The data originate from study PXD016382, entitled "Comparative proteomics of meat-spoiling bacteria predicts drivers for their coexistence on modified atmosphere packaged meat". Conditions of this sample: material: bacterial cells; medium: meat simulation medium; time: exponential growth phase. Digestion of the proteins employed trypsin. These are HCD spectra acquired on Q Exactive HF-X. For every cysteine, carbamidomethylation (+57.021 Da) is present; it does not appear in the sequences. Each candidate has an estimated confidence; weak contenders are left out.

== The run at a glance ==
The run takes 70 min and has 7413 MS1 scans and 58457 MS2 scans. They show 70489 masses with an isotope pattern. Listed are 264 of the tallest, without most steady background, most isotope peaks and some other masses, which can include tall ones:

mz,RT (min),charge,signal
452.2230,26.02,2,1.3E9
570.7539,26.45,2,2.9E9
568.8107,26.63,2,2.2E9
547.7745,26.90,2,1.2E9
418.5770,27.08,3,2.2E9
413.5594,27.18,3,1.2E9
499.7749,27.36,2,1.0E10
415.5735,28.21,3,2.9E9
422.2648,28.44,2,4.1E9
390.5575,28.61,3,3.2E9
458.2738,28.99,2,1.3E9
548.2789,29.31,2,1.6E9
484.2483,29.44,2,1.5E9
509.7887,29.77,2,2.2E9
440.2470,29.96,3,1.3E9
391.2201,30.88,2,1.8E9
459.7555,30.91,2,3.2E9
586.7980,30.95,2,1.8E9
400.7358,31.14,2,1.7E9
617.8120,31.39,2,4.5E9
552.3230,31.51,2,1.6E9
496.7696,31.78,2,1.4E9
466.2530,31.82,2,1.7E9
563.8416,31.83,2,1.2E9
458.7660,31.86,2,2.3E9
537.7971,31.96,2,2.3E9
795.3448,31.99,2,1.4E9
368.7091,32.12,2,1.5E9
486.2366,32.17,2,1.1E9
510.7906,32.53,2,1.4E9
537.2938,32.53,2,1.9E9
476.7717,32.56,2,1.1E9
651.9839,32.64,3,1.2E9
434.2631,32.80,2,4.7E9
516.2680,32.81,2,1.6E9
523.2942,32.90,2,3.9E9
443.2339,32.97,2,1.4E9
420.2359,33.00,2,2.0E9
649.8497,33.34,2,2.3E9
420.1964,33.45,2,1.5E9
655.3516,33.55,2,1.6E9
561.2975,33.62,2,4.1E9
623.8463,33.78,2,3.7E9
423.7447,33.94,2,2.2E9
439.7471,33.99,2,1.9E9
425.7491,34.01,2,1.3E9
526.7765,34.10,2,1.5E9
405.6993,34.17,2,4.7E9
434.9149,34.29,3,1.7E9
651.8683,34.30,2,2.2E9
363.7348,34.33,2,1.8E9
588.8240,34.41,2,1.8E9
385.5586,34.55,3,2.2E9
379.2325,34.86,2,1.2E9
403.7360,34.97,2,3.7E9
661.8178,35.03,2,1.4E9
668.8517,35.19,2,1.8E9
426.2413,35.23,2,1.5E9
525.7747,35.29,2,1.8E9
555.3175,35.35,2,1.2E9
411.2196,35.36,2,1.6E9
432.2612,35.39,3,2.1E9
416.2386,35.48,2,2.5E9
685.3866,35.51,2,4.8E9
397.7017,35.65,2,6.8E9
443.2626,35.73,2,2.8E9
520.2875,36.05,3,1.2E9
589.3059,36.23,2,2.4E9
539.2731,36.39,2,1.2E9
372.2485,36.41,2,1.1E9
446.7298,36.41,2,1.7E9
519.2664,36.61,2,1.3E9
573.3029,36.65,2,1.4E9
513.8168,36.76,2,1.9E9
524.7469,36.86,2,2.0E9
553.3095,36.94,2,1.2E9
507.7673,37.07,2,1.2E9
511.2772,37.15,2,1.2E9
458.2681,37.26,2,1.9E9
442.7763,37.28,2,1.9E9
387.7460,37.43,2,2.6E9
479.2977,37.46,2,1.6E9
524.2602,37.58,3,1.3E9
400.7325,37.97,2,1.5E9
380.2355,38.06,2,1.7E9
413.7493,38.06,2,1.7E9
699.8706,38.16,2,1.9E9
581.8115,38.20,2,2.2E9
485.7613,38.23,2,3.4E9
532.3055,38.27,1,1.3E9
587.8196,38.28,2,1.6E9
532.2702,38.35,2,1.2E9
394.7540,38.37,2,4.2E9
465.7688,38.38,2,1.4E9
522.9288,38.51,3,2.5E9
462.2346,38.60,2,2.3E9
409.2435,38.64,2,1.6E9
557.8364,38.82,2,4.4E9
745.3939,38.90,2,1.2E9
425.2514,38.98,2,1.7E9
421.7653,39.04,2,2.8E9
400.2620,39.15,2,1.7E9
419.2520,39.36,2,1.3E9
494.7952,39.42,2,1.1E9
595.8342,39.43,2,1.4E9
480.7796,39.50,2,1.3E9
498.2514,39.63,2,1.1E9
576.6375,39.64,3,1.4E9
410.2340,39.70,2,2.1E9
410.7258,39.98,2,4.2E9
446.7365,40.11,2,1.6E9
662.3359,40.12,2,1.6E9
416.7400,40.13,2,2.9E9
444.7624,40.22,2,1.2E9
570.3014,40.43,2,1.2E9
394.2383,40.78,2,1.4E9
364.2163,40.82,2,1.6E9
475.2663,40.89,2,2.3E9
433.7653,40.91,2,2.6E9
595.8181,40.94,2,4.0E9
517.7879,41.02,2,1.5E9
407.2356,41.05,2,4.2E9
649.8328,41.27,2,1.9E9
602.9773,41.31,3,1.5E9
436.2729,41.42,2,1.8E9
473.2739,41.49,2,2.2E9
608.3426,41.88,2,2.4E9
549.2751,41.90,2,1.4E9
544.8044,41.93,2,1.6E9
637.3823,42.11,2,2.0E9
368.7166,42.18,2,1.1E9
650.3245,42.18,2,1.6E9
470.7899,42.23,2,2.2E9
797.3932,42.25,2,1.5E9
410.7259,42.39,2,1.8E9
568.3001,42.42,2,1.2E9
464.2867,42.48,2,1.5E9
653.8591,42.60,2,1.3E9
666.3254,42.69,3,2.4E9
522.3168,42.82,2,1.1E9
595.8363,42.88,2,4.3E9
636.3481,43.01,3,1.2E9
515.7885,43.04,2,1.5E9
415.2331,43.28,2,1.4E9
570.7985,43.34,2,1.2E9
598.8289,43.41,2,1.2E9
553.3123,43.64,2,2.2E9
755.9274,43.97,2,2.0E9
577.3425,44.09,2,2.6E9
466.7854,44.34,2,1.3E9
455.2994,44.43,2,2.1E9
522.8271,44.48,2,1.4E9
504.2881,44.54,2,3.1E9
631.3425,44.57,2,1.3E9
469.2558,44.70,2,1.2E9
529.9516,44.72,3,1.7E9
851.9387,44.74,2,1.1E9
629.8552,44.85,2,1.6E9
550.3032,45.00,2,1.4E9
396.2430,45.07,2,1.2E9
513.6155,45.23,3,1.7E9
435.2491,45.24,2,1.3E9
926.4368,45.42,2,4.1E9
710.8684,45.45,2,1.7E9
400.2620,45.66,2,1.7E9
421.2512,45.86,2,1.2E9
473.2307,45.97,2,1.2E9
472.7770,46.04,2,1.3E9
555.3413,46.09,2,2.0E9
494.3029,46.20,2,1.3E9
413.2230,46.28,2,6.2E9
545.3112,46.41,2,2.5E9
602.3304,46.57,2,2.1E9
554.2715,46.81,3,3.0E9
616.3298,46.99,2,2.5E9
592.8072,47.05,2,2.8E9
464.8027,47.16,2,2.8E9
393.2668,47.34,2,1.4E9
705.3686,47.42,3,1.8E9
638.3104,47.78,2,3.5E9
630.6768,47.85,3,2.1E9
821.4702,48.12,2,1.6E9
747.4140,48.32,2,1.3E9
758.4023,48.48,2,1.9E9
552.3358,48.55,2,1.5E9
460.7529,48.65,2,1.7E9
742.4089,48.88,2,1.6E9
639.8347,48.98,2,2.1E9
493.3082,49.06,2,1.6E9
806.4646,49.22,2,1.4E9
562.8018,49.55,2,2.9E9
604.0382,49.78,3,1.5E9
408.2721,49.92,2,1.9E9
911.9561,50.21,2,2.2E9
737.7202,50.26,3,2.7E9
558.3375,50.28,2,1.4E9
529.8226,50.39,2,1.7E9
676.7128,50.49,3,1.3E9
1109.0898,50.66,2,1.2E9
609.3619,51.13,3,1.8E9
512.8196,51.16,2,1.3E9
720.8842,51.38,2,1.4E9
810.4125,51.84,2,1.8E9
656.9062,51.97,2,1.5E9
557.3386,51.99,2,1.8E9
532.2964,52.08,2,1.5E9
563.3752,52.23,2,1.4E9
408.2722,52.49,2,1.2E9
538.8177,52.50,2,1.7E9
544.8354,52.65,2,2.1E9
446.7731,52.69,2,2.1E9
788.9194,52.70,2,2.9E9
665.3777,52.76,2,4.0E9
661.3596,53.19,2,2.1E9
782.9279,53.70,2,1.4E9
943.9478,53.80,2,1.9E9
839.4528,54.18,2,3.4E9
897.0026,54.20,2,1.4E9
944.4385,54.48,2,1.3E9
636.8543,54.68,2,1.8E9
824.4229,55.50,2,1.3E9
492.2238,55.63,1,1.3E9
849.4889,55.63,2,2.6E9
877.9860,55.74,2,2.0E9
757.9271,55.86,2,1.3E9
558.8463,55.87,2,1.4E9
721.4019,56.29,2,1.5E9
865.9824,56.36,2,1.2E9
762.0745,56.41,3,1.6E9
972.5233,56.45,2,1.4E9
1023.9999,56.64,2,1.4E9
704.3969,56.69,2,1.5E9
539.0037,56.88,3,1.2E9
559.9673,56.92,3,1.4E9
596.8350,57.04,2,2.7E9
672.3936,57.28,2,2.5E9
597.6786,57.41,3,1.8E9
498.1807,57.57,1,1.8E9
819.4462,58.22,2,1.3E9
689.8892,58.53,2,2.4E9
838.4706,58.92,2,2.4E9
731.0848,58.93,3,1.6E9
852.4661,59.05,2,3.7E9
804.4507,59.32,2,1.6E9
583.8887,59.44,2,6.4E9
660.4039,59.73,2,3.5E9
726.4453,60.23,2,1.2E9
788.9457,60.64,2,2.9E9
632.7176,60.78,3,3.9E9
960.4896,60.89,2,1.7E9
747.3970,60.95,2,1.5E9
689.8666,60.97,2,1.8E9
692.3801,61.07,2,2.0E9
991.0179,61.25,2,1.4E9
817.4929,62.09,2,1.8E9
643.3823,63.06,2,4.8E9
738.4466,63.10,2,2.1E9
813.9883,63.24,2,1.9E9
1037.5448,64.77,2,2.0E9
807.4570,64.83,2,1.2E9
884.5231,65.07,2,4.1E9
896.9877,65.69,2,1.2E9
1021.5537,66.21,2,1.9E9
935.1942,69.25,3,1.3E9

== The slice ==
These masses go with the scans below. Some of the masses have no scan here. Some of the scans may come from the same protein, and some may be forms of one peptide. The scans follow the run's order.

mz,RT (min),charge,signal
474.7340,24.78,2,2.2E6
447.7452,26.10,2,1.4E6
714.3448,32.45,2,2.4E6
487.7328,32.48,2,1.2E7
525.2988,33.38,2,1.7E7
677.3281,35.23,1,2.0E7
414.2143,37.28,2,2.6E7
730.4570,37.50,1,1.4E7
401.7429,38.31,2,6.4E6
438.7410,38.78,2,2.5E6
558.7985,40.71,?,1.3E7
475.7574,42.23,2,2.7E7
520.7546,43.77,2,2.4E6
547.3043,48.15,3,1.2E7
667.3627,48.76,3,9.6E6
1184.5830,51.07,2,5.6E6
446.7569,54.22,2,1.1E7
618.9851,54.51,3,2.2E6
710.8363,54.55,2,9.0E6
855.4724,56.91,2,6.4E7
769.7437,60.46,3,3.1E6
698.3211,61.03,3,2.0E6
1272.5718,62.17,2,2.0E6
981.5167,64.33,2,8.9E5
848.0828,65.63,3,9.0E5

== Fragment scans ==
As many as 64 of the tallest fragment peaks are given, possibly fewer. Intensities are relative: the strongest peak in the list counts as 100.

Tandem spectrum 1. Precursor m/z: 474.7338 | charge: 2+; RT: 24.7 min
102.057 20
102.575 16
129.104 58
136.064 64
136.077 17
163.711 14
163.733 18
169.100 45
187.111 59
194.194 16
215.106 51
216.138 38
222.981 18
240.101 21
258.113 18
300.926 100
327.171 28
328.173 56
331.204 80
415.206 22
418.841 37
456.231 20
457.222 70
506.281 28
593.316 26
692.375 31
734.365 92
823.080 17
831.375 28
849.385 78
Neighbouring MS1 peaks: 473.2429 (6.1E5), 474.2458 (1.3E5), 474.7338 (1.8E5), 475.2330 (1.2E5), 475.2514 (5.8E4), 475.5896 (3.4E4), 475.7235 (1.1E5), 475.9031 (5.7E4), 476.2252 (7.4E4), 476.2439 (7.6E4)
Proposed peptide: VDSANMPSK (confidence 35%)
Labelled peaks:
  331.204 y3
  734.365 y7
  849.385 y8
  215.106 b2
  129.104 y1-H2O
  216.138 y2-H2O
  831.375 y8-H2O
  187.111 a2

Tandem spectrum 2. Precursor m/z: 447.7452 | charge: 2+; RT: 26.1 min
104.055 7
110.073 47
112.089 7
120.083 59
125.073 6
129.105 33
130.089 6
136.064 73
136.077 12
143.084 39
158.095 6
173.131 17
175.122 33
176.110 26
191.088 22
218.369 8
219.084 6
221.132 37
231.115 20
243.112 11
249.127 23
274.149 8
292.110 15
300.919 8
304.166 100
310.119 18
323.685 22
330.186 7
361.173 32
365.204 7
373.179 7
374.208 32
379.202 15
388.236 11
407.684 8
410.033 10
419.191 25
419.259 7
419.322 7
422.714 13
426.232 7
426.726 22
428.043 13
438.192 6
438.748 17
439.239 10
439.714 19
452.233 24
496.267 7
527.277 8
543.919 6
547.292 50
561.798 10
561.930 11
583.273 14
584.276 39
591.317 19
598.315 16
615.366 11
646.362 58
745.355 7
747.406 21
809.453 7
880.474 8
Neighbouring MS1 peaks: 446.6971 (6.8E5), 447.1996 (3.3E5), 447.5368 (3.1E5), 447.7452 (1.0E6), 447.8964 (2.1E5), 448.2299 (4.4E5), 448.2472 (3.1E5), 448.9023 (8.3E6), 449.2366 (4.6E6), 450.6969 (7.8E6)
Proposed peptide: FTVKDER (confidence 99%)
Labelled peaks:
  175.122 y1
  304.166 y2
  419.191 y3
  547.292 y4
  274.149 y4^2+
  646.362 y5
  323.685 y5^2+
  747.406 y6
  374.208 y6^2+
  249.127 b2
  591.317 b5
  158.095 y1-NH3
  365.204 y6-H2O^2+
  231.115 b2-H2O
  330.186 b3-H2O
  221.132 a2
  373.179 int KDE
  112.089 immonium R-NH3
  120.083 immonium F

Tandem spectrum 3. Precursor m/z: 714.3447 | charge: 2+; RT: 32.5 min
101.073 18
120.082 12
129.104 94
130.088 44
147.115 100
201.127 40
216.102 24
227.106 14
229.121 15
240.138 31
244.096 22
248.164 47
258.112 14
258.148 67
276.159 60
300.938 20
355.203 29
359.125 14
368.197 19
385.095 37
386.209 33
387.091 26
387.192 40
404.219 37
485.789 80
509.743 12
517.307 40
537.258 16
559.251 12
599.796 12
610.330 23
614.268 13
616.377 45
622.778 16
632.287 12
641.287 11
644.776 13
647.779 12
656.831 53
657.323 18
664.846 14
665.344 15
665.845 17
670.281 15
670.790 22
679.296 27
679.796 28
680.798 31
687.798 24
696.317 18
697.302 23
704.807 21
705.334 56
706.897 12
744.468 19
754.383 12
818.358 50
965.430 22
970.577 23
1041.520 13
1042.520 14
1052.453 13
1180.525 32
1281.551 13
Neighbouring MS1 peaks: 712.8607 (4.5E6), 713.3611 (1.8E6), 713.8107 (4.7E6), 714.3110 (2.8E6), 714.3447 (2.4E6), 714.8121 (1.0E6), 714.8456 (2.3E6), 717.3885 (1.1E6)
Proposed peptide: DRLTGCDFSQTK (confidence 95%)
Labelled peaks:
  147.115 y1
  248.164 y2
  610.330 y5
  656.831 y11^2+
  818.358 b7
  965.430 b8
  1052.453 b9
  1180.525 b10
  641.287 b11^2+
  129.104 y1-H2O
  130.088 y1-NH3
  368.197 b3-NH3
  632.287 b11-H2O^2+
  705.334 prec-H2O^2+
  101.073 immonium Q
  120.082 immonium F

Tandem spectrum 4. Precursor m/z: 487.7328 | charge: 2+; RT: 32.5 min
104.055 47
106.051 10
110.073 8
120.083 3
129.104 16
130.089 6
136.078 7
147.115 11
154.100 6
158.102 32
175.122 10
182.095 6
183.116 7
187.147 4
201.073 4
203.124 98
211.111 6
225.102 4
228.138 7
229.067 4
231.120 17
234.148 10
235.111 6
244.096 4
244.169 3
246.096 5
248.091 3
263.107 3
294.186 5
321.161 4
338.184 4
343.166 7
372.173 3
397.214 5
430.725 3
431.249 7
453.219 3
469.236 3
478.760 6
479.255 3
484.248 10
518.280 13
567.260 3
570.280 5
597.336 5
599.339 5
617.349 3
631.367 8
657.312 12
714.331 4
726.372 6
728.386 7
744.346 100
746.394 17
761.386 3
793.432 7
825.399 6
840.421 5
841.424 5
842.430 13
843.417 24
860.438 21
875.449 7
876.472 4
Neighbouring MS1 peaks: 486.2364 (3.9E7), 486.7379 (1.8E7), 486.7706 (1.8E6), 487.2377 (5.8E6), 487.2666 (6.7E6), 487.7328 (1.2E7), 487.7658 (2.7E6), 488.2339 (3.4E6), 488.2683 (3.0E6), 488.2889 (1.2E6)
Proposed peptide: MVSSTMYR (confidence 99%)
Labelled peaks:
  175.122 y1
  338.184 y2
  570.280 y4
  657.312 y5
  744.346 y6
  843.417 y7
  231.120 b2
  321.161 y2-NH3
  825.399 y7-H2O
  203.124 a2
  104.055 immonium M
  136.078 immonium Y
Probable co-eluting peptide: MNELSYSK/2 at m/z 486.24, with y1 147.115, y2 234.148, b2 246.096, y3 397.214, y4 484.248, y5 597.336, y7 840.421

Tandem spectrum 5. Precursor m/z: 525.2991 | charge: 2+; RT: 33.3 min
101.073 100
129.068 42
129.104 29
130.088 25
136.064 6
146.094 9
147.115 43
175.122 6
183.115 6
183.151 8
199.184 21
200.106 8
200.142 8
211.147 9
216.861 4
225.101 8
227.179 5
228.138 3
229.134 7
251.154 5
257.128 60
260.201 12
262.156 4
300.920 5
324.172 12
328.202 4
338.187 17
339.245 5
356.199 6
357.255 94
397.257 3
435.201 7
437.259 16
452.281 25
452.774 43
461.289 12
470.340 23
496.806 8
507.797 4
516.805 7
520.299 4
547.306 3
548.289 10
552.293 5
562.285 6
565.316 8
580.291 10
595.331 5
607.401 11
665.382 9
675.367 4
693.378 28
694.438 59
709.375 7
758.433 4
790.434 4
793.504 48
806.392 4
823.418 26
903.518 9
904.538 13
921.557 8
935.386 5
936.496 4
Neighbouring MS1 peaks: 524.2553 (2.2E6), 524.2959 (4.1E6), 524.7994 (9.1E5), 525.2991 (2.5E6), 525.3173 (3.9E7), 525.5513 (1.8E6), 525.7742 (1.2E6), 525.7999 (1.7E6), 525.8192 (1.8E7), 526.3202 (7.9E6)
Proposed peptide: IINNAYVSR (confidence 90%)
Labelled peaks:
  175.122 y1
  262.156 y2
  595.331 y5
  709.375 y6
  823.418 y7
  227.179 b2
  806.392 y7-NH3
  437.259 b4-H2O
  199.184 a2
Probable co-eluting peptide: GAQVSHLPLK/2 at m/z 525.32, with b2 129.068, y1 147.115, b3 257.128, y2 260.201, b4 356.199, y3 357.255, y4 470.340, b6 580.291, y5 607.401, b7 693.378, y6 694.438, b8 790.434, y7 793.504, b9 903.518

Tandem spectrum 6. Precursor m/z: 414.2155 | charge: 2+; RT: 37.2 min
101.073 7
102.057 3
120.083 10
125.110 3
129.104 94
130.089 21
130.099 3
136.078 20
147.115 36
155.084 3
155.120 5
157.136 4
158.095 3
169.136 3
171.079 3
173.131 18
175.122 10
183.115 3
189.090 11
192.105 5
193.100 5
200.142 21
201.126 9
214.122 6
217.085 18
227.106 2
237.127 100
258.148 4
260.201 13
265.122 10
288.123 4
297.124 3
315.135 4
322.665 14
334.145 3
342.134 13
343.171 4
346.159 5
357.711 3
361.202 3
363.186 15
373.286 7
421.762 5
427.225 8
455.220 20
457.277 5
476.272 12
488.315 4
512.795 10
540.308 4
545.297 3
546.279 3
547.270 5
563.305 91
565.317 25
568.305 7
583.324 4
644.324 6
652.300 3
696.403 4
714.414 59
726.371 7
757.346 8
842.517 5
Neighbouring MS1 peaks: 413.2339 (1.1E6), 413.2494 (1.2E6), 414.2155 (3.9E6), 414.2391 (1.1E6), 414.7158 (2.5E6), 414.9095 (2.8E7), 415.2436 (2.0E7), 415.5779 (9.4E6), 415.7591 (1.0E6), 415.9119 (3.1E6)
Proposed peptide: TYSLGMR (confidence 99%)
Labelled peaks:
  175.122 y1
  363.186 y3
  476.272 y4
  563.305 y5
  726.371 y6
  265.122 b2
  158.095 y1-NH3
  346.159 y3-NH3
  545.297 y5-H2O
  546.279 y5-NH3
  334.145 b3-H2O
  237.127 a2
  258.148 int SLG
  136.078 immonium Y

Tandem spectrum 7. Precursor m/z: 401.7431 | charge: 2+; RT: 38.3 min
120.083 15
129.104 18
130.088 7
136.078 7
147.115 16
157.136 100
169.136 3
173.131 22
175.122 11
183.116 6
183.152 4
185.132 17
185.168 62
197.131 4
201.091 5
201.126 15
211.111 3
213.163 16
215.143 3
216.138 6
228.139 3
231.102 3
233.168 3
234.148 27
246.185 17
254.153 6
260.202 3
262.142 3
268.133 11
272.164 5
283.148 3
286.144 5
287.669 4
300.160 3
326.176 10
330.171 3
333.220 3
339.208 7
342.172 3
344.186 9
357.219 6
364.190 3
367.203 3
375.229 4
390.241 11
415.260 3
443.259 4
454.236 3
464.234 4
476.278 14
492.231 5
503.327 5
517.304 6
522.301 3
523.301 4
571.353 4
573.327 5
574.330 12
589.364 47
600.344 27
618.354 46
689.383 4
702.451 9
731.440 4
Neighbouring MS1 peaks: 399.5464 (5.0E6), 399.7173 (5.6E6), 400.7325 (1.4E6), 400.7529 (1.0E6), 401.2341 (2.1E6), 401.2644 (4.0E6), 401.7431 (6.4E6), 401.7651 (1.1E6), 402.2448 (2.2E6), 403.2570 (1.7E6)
Proposed peptide: AITAAQ[Deamidated]VK (confidence 99%)
Labelled peaks:
  147.115 y1
  246.185 y2
  375.229 y3
  517.304 y5
  618.354 y6
  731.440 y7
  185.132 b2
  357.219 b4
  129.104 y1-H2O
  130.088 y1-NH3
  600.344 y6-H2O
  339.208 b4-H2O
  157.136 a2
  300.160 int AQ[Deamidated]V

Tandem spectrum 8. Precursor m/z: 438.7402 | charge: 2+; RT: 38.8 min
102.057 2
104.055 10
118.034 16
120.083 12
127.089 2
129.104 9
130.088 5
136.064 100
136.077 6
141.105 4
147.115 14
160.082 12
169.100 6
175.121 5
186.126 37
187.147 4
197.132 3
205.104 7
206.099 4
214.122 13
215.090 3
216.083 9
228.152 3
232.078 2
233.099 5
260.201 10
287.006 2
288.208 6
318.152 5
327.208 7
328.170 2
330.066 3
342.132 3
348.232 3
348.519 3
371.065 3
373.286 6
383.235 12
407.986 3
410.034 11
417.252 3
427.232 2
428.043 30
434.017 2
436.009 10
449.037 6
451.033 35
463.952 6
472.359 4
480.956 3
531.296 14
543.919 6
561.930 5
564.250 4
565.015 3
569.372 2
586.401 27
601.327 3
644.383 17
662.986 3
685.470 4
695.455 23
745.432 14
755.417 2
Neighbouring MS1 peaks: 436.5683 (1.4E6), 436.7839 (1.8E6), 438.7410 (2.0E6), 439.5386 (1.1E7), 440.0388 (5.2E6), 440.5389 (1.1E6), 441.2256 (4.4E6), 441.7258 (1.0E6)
Proposed peptide: MTINEIR (confidence 90%)
Labelled peaks:
  175.121 y1
  288.208 y2
  417.252 y3
  531.296 y4
  644.383 y5
  745.432 y6
  233.099 b2
  215.090 b2-H2O
  205.104 a2
  102.057 immonium E
  104.055 immonium M

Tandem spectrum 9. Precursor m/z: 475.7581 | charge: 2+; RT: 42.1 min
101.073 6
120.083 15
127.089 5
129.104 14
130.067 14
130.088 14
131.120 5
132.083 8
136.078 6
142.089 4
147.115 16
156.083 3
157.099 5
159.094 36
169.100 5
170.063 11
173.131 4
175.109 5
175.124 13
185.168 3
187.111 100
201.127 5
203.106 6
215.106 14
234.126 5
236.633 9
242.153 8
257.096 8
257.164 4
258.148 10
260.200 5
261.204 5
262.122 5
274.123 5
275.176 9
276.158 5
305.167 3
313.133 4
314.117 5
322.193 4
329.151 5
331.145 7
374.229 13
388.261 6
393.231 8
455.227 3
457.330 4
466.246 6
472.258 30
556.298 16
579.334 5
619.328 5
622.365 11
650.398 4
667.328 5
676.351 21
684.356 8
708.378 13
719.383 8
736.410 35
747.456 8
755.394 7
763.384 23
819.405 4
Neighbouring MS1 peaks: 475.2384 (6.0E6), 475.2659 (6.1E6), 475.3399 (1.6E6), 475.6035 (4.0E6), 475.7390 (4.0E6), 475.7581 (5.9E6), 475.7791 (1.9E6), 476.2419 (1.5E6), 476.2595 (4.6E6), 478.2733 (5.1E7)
Proposed peptide: DVNFSLQK (confidence 98%)
Labelled peaks:
  147.115 y1
  275.176 y2
  388.261 y3
  622.365 y5
  736.410 y6
  215.106 b2
  329.151 b3
  129.104 y1-H2O
  130.088 y1-NH3
  257.164 y2-H2O
  258.148 y2-NH3
  719.383 y6-NH3
  187.111 a2
  101.073 immonium Q
  120.083 immonium F

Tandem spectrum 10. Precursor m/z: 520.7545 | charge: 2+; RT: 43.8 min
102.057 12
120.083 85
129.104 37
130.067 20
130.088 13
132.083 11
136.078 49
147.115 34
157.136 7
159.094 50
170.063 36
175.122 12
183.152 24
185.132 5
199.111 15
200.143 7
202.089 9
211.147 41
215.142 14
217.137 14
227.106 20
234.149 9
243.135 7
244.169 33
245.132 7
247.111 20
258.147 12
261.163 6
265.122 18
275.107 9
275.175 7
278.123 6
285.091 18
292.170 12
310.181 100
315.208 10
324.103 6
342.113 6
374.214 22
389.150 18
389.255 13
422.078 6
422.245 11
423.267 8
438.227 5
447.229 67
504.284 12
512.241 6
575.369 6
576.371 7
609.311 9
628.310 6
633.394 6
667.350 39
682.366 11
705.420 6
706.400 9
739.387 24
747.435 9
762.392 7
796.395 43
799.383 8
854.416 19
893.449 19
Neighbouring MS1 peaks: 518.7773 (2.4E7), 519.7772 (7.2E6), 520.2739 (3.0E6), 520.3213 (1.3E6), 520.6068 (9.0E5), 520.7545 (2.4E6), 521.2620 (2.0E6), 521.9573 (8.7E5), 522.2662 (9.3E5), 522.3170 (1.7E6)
Proposed peptide: WDGPYFQK (confidence 99%)
Labelled peaks:
  147.115 y1
  275.175 y2
  422.245 y3
  682.366 y5
  739.387 y6
  854.416 y7
  129.104 y1-H2O
  130.088 y1-NH3
  258.147 y2-NH3
  512.241 prec-NH3^2+
  120.083 immonium F
  136.078 immonium Y
  159.094 immonium W
Probable co-eluting peptide: FPEYDTLR/2 at m/z 520.77, with y1 175.122, b2 245.132, y3 389.255, y4 504.284, y5 667.350, y6 796.395, y7 893.449

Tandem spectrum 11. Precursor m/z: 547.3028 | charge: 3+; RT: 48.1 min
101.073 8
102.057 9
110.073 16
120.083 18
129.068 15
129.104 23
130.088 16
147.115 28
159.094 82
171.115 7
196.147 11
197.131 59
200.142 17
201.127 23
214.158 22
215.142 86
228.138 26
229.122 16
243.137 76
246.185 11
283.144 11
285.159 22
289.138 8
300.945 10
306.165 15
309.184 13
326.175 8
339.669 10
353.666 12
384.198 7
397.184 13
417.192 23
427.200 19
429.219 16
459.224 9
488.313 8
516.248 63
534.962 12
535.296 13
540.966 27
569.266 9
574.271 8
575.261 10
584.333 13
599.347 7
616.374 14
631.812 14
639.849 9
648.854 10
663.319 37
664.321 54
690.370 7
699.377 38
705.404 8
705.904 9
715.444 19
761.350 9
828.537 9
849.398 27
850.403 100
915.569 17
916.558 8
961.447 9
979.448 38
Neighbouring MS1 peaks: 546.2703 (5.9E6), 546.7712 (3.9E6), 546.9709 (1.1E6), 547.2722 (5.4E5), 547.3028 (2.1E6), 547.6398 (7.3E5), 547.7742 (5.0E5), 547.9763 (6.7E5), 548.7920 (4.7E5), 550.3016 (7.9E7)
Proposed peptide: not identified

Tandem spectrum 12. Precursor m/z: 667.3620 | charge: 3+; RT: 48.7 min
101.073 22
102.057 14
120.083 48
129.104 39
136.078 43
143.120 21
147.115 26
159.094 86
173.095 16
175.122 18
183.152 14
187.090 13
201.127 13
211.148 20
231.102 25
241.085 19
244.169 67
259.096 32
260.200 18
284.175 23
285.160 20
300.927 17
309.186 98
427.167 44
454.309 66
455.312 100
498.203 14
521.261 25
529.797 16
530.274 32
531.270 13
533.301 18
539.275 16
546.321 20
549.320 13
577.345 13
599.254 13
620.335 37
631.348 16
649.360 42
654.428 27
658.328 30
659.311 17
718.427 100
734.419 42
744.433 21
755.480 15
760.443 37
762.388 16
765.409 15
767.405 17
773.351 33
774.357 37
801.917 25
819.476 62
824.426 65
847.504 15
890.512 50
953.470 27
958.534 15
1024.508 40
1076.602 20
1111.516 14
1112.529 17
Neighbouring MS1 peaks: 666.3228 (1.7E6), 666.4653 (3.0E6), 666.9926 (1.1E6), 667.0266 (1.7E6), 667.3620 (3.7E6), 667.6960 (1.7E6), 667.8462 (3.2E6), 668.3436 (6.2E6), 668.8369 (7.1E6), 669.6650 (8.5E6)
Proposed peptide: unidentified

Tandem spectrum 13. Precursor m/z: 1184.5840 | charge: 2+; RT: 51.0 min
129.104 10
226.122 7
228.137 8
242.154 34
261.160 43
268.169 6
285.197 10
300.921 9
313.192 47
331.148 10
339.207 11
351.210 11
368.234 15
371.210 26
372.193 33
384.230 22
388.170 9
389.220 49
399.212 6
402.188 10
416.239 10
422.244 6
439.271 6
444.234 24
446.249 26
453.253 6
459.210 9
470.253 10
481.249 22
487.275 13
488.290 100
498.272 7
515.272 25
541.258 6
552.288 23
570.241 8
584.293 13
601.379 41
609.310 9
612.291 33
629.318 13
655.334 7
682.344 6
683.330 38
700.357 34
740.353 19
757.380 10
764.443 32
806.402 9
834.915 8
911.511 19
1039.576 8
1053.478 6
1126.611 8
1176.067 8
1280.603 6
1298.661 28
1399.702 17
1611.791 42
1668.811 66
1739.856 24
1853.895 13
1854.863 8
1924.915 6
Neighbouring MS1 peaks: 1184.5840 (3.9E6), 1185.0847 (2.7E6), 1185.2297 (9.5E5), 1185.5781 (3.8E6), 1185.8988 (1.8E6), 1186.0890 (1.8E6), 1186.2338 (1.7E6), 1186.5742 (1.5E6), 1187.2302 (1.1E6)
Proposed peptide: no peptide assigned

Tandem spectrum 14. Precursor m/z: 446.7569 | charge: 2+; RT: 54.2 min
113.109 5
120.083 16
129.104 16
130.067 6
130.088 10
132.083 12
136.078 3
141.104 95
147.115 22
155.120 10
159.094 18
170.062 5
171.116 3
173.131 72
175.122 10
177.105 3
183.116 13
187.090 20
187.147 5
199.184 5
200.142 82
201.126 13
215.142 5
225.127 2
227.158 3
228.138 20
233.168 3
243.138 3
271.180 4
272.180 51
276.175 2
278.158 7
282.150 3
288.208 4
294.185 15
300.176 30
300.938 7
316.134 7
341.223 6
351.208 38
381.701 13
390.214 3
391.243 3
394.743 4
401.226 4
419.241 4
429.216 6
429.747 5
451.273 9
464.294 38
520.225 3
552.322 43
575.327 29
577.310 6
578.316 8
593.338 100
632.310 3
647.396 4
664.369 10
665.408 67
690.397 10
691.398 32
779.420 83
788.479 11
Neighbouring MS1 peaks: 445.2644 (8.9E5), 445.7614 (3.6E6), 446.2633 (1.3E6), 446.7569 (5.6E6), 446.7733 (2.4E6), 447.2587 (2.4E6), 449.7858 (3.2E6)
Proposed peptide: LWEIGFK (confidence 99%)
Labelled peaks:
  147.115 y1
  294.185 y2
  351.208 y3
  464.294 y4
  593.338 y5
  779.420 y6
  390.214 y6^2+
  300.176 b2
  429.216 b3
  129.104 y1-H2O
  130.088 y1-NH3
  276.175 y2-H2O
  575.327 y5-H2O
  381.701 y6-NH3^2+
  272.180 a2
  401.226 a3
  171.116 int IG
  215.142 int EI-CO
  225.127 int EI-H2O
  243.138 int EI
  316.134 int WE
  120.083 immonium F
  159.094 immonium W
Probable co-eluting peptide: NLLTYLR/2 at m/z 446.77, with y1 175.122, b2 228.138, y2 288.208, b3 341.223, y3 451.273, y4 552.322, y5 665.408

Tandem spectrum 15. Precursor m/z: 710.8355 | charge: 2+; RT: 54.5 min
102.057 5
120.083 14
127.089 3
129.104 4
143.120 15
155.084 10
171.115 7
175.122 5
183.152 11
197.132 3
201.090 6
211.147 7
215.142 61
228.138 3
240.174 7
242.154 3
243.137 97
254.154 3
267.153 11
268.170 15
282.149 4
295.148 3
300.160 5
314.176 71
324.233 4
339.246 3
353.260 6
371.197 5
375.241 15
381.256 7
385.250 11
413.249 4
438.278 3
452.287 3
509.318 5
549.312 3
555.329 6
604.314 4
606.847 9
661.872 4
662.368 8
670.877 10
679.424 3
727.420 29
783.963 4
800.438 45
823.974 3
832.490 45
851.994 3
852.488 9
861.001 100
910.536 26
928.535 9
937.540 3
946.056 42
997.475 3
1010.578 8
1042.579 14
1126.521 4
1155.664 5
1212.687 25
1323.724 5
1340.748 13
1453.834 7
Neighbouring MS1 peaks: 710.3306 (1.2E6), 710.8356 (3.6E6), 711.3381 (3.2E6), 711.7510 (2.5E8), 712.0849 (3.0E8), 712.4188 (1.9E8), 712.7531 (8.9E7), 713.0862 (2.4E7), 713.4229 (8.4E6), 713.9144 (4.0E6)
Proposed peptide: FFEGEWYDSIK (confidence 60%)
Labelled peaks:
  997.475 y8
  1126.521 y9
  295.148 b2
  267.153 a2
  120.083 immonium F

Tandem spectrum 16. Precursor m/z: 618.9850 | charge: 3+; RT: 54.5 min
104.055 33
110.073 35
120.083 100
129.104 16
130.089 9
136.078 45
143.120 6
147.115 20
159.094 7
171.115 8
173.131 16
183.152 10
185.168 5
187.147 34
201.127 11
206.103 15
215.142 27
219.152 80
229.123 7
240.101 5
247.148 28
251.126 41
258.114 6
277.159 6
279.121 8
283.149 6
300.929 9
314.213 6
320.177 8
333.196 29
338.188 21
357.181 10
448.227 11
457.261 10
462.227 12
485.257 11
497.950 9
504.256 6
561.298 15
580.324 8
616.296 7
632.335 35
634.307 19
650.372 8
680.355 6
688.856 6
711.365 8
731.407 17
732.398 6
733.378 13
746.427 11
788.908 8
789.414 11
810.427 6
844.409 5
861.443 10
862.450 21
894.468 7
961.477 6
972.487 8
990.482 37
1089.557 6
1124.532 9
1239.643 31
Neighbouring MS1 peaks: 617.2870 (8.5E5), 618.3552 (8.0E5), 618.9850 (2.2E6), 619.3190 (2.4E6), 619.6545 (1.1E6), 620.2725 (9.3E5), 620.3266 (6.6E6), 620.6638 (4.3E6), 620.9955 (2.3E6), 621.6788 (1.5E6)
Proposed peptide: MFSLHPTFYVAVEGEK (confidence 99%)
Labelled peaks:
  147.115 y1
  462.227 y4
  561.298 y5
  632.335 y6
  731.407 y7
  894.468 y8
  1239.643 y11
  688.856 y12^2+
  788.908 y14^2+
  862.450 y15^2+
  279.121 b2
  616.296 b5
  357.181 b6^2+
  961.477 b8
  1124.532 b9
  129.104 y1-H2O
  130.089 y1-NH3
  251.126 a2
  143.120 int VA-CO
  171.115 int VA
  173.131 int SL-CO
  201.127 int SL
  229.123 int VE
  320.177 int SLH-H2O
  338.188 int SLH
  485.257 int FSLH
  104.055 immonium M
  110.073 immonium H
  120.083 immonium F
  136.078 immonium Y
  789.414 y14^2+ 13C
Probable co-eluting peptide: FVEQVWDWK/2 at m/z 618.82, with b2 247.148, y2 333.196, y3 448.227, b4 504.256, y4 634.307, y5 733.378, y6 861.443, y7 990.482, y8 1089.557

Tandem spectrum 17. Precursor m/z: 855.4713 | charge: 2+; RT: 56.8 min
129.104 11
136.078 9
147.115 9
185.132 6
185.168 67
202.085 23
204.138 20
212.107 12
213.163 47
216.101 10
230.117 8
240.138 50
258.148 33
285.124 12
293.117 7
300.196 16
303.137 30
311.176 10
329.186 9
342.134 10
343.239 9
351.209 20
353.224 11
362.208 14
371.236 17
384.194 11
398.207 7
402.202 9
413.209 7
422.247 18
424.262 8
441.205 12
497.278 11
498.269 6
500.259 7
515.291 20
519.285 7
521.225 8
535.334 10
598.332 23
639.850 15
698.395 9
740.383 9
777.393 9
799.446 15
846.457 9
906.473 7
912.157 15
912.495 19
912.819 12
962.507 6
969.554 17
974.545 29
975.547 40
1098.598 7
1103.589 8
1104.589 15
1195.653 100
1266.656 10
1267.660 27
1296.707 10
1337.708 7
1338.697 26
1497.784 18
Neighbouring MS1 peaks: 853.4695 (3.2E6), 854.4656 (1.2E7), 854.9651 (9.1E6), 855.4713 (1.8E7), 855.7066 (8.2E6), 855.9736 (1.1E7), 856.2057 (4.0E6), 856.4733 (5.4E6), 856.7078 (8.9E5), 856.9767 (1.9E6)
Proposed peptide: IVSNTPEGLTYLAFGK (confidence 99%)
Labelled peaks:
  147.115 y1
  204.138 y2
  351.209 y3
  422.247 y4
  535.334 y5
  698.395 y6
  799.446 y7
  969.554 y9
  1098.598 y10
  1195.653 y11
  598.332 y11^2+
  1296.707 y12
  1497.784 y14
  213.163 b2
  300.196 b3
  515.291 b5
  129.104 y1-H2O
  639.850 y12-H2O^2+
  740.383 y14-H2O^2+
  497.278 b5-H2O
  498.269 b5-NH3
  185.168 a2
  185.132 int LA
  202.085 int SN
  216.101 int NT
  285.124 int SNT-H2O
  303.137 int SNT
  402.202 int VSNT
  136.078 immonium Y

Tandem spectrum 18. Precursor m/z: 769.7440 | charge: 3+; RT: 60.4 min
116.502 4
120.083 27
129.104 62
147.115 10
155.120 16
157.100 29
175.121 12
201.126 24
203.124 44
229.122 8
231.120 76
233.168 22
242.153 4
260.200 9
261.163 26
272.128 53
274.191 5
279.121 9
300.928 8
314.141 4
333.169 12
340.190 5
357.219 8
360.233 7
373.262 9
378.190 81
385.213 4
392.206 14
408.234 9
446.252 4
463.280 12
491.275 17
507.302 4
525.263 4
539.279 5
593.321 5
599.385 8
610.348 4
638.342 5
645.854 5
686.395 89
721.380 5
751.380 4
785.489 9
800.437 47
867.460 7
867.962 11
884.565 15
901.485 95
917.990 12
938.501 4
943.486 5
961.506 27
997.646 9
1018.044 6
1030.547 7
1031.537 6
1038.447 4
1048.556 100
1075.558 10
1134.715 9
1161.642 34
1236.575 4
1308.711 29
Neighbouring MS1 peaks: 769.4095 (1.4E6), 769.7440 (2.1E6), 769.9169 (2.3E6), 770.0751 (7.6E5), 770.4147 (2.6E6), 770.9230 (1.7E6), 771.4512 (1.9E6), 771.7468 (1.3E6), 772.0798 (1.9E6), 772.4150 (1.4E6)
Proposed peptide: GVDLSTCEFYHIVVSPELLK at M+1 (confidence 99%)
Labelled peaks:
  147.115 y1
  260.200 y2
  599.385 y5
  785.489 y7
  884.565 y8
  997.646 y9
  1134.715 y10
  867.460 y14^2+
  917.990 y15^2+
  961.506 y16^2+
  1018.044 y17^2+
  1075.558 y18^2+
  157.100 b2
  272.128 b3
  385.213 b4
  129.104 a2
  357.219 a4
  314.141 int SPE
  340.190 int PEL
  120.083 immonium F
  867.962 y14^2+ 13C

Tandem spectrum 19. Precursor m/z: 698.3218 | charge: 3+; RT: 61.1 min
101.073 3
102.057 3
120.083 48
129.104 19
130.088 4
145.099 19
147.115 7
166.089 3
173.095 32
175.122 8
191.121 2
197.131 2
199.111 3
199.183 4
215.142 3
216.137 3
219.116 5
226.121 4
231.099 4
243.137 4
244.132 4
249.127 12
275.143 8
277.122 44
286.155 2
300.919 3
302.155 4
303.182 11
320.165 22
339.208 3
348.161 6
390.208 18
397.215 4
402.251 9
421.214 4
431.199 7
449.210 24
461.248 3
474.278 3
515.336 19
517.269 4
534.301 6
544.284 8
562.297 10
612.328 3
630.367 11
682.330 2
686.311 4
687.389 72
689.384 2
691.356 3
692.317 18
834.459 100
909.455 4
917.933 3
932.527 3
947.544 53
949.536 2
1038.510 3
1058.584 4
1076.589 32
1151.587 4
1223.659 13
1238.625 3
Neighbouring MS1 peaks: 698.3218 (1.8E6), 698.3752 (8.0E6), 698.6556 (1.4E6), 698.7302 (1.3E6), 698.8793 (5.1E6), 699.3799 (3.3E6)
Proposed peptide: none found

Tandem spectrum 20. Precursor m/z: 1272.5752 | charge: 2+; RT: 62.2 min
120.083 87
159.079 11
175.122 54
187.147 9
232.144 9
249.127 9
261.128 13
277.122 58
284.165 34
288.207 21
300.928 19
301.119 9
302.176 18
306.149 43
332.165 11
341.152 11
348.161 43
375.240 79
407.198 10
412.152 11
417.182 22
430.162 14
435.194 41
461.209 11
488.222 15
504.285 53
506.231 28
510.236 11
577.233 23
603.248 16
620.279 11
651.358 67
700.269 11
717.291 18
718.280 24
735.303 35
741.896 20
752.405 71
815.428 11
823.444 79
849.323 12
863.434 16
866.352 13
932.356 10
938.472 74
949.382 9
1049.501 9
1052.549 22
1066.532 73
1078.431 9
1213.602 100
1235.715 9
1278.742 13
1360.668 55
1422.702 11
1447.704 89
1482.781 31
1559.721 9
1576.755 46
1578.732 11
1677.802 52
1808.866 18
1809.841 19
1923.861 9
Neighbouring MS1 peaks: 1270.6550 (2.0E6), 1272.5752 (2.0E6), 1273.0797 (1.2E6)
Proposed peptide: SAFEANDMTESFFQDATFESIR at M+1 (confidence 99%)
Labelled peaks:
  175.122 y1
  288.207 y2
  375.240 y3
  504.285 y4
  651.358 y5
  752.405 y6
  823.444 y7
  938.472 y8
  1066.532 y9
  1213.602 y10
  1360.668 y11
  1447.704 y12
  1576.755 y13
  1677.802 y14
  1923.861 y16
  159.079 b2
  306.149 b3
  435.194 b4
  506.231 b5
  620.279 b6
  735.303 b7
  866.352 b8
  1049.501 y9-NH3
  1559.721 y13-NH3
  417.182 b4-H2O
  488.222 b5-H2O
  603.248 b6-NH3
  717.291 b7-H2O
  718.280 b7-NH3
  849.323 b8-NH3
  949.382 b9-H2O
  1078.431 b10-H2O
  407.198 a4
  249.127 int TF
  277.122 int FE
  301.119 int AND
  348.161 int AFE
  430.162 int EAND
  120.083 immonium F

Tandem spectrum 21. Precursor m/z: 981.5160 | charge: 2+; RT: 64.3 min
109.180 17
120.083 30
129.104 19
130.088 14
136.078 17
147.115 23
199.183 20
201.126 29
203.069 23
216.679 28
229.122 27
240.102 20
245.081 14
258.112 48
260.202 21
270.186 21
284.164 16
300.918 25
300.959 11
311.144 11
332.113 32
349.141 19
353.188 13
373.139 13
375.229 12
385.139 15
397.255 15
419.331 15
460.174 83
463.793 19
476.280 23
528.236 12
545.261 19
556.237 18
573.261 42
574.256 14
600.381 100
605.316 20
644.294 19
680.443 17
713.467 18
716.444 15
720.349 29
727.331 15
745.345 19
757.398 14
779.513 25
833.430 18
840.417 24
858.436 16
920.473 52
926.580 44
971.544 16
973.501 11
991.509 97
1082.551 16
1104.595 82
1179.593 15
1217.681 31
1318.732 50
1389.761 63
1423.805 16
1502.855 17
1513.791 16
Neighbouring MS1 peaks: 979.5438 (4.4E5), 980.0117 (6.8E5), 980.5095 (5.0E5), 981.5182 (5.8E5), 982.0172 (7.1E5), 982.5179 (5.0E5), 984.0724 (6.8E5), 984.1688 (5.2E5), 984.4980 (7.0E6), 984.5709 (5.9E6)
Proposed peptide: SDEQIATLLASLDETDLK (confidence 99%)
Labelled peaks:
  147.115 y1
  260.202 y2
  375.229 y3
  476.280 y4
  605.316 y5
  720.349 y6
  833.430 y7
  920.473 y8
  991.509 y9
  1104.595 y10
  1217.681 y11
  1318.732 y12
  1389.761 y13
  1502.855 y14
  203.069 b2
  332.113 b3
  460.174 b4
  573.261 b5
  644.294 b6
  745.345 b7
  858.436 b8
  129.104 y1-H2O
  130.088 y1-NH3
  973.501 y9-H2O
  556.237 b5-NH3
  727.331 b7-H2O
  840.417 b8-H2O
  545.261 a5
  201.126 int SL
  229.122 int LD
  240.102 int EQ-H2O
  245.081 int DE
  258.112 int EQ
  373.139 int DEQ

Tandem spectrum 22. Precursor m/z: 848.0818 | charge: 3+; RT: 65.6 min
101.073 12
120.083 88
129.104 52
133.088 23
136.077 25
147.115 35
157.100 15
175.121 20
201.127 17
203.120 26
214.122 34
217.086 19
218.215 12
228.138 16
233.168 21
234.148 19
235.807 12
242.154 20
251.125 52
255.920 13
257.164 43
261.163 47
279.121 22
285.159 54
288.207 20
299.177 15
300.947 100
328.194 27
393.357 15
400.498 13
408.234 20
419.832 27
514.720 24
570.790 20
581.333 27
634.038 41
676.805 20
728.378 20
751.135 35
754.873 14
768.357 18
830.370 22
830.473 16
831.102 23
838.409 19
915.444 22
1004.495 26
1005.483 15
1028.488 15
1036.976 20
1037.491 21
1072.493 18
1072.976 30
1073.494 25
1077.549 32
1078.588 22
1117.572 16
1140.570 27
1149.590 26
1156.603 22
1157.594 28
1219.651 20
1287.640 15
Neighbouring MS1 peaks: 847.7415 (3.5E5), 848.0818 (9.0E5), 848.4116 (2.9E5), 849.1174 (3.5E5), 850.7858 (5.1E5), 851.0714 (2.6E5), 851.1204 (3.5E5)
Proposed peptide: GVGAIACSMWLDYLFESHSELR at M+1 (confidence 99%)
Labelled peaks:
  175.121 y1
  288.207 y2
  728.378 y6
  1004.495 y8
  1117.572 y9
  754.873 y12^2+
  1036.976 y16^2+
  1072.493 y17^2+
  157.100 b2
  214.122 b3
  285.159 b4
  129.104 a2
  257.164 a4
  228.138 int VGA
  242.154 int GAI
  120.083 immonium F
  136.077 immonium Y

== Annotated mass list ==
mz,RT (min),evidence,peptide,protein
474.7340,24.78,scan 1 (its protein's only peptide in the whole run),VDSANMPSK (only a guess),"N-acetyltransferase (A0A1D2JY56), if the peptide is right (rests on one peptide)"
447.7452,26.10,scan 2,FTVKDER,LURP-one-related family protein (A0A2X0QYX1)
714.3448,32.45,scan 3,DRLTGCDFSQTK,Pentapeptide repeat-containing protein (A0A291KES3)
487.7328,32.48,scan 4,MVSSTMYR,XkdX family protein (A0A291KDC0)
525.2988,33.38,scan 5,IINNAYVSR,XkdX family protein (A0A291KDC0)
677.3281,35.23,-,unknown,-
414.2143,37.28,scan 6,TYSLGMR,yhcH
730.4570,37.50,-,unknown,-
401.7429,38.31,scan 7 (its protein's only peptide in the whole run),AITAAQ[Deamidated]VK,tsf (rests on one peptide)
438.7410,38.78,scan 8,MTINEIR,MarR family transcriptional regulator (A0A291BUR8)
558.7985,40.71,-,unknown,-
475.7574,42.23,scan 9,DVNFSLQK,yhcH
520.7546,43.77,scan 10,WDGPYFQK,N-acetyltransferase (A0A1D2KW54)
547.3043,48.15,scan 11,unknown,-
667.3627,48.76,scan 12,unknown,-
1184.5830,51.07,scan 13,unknown,-
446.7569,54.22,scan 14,LWEIGFK,N-acetyltransferase (A0A1D2KW54)
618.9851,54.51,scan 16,MFSLHPTFYVAVEGEK,LURP-one-related family protein (A0A2X0QYX1)
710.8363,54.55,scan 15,FFEGEWYDSIK (uncertain),"N-acetyltransferase (A0A1D2KW54), if the peptide is right"
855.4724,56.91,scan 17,IVSNTPEGLTYLAFGK,Monooxygenase (A0A1D2KYR8)
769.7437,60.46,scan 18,GVDLSTCEFYHIVVSPELLK at M+1,Pentapeptide repeat-containing protein (A0A291KES3)
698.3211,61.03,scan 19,unknown,-
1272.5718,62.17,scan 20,SAFEANDMTESFFQDATFESIR at M+1,Pentapeptide repeat-containing protein (A0A291KES3)
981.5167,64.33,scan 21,SDEQIATLLASLDETDLK,MarR family transcriptional regulator (A0A291BUR8)
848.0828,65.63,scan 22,GVGAIACSMWLDYLFESHSELR at M+1,N-acetyltransferase (A0A1D2KW54)

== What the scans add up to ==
- Scans 2 and 16: 2 peptides of LURP-one-related family protein (BTBSAS_50106, A0A2X0QYX1). These scans cover residues 24-30 and 65-80 of its 172 residues.
- Scans 3, 18 and 20: 3 peptides of Pentapeptide repeat-containing protein (CNY62_04520, A0A291KES3). These scans cover residues 132-153, 157-168 and 171-190 of its 212 residues.
- Scans 4 and 5: 2 peptides of XkdX family protein (CNY62_01440, A0A291KDC0). These scans cover residues 1-17 of its 54 residues.
- Scans 6 and 9: 2 peptides of ABC transporter ATP-binding protein (yhcH, A0A1D2JW17). These scans cover residues 24-31 and 135-141 of its 305 residues.
- Scans 8 and 21: 2 peptides of MarR family transcriptional regulator (CNY62_00470, A0A291BUR8). These scans cover residues 1-7 and 106-123 of its 147 residues.
- Scans 10, 14 and 22: 3 peptides of N-acetyltransferase (CNY62_11580, A0A1D2KW54). These scans cover residues 19-25, 34-41 and 104-125 of its 181 residues. Scan 15 may belong here too.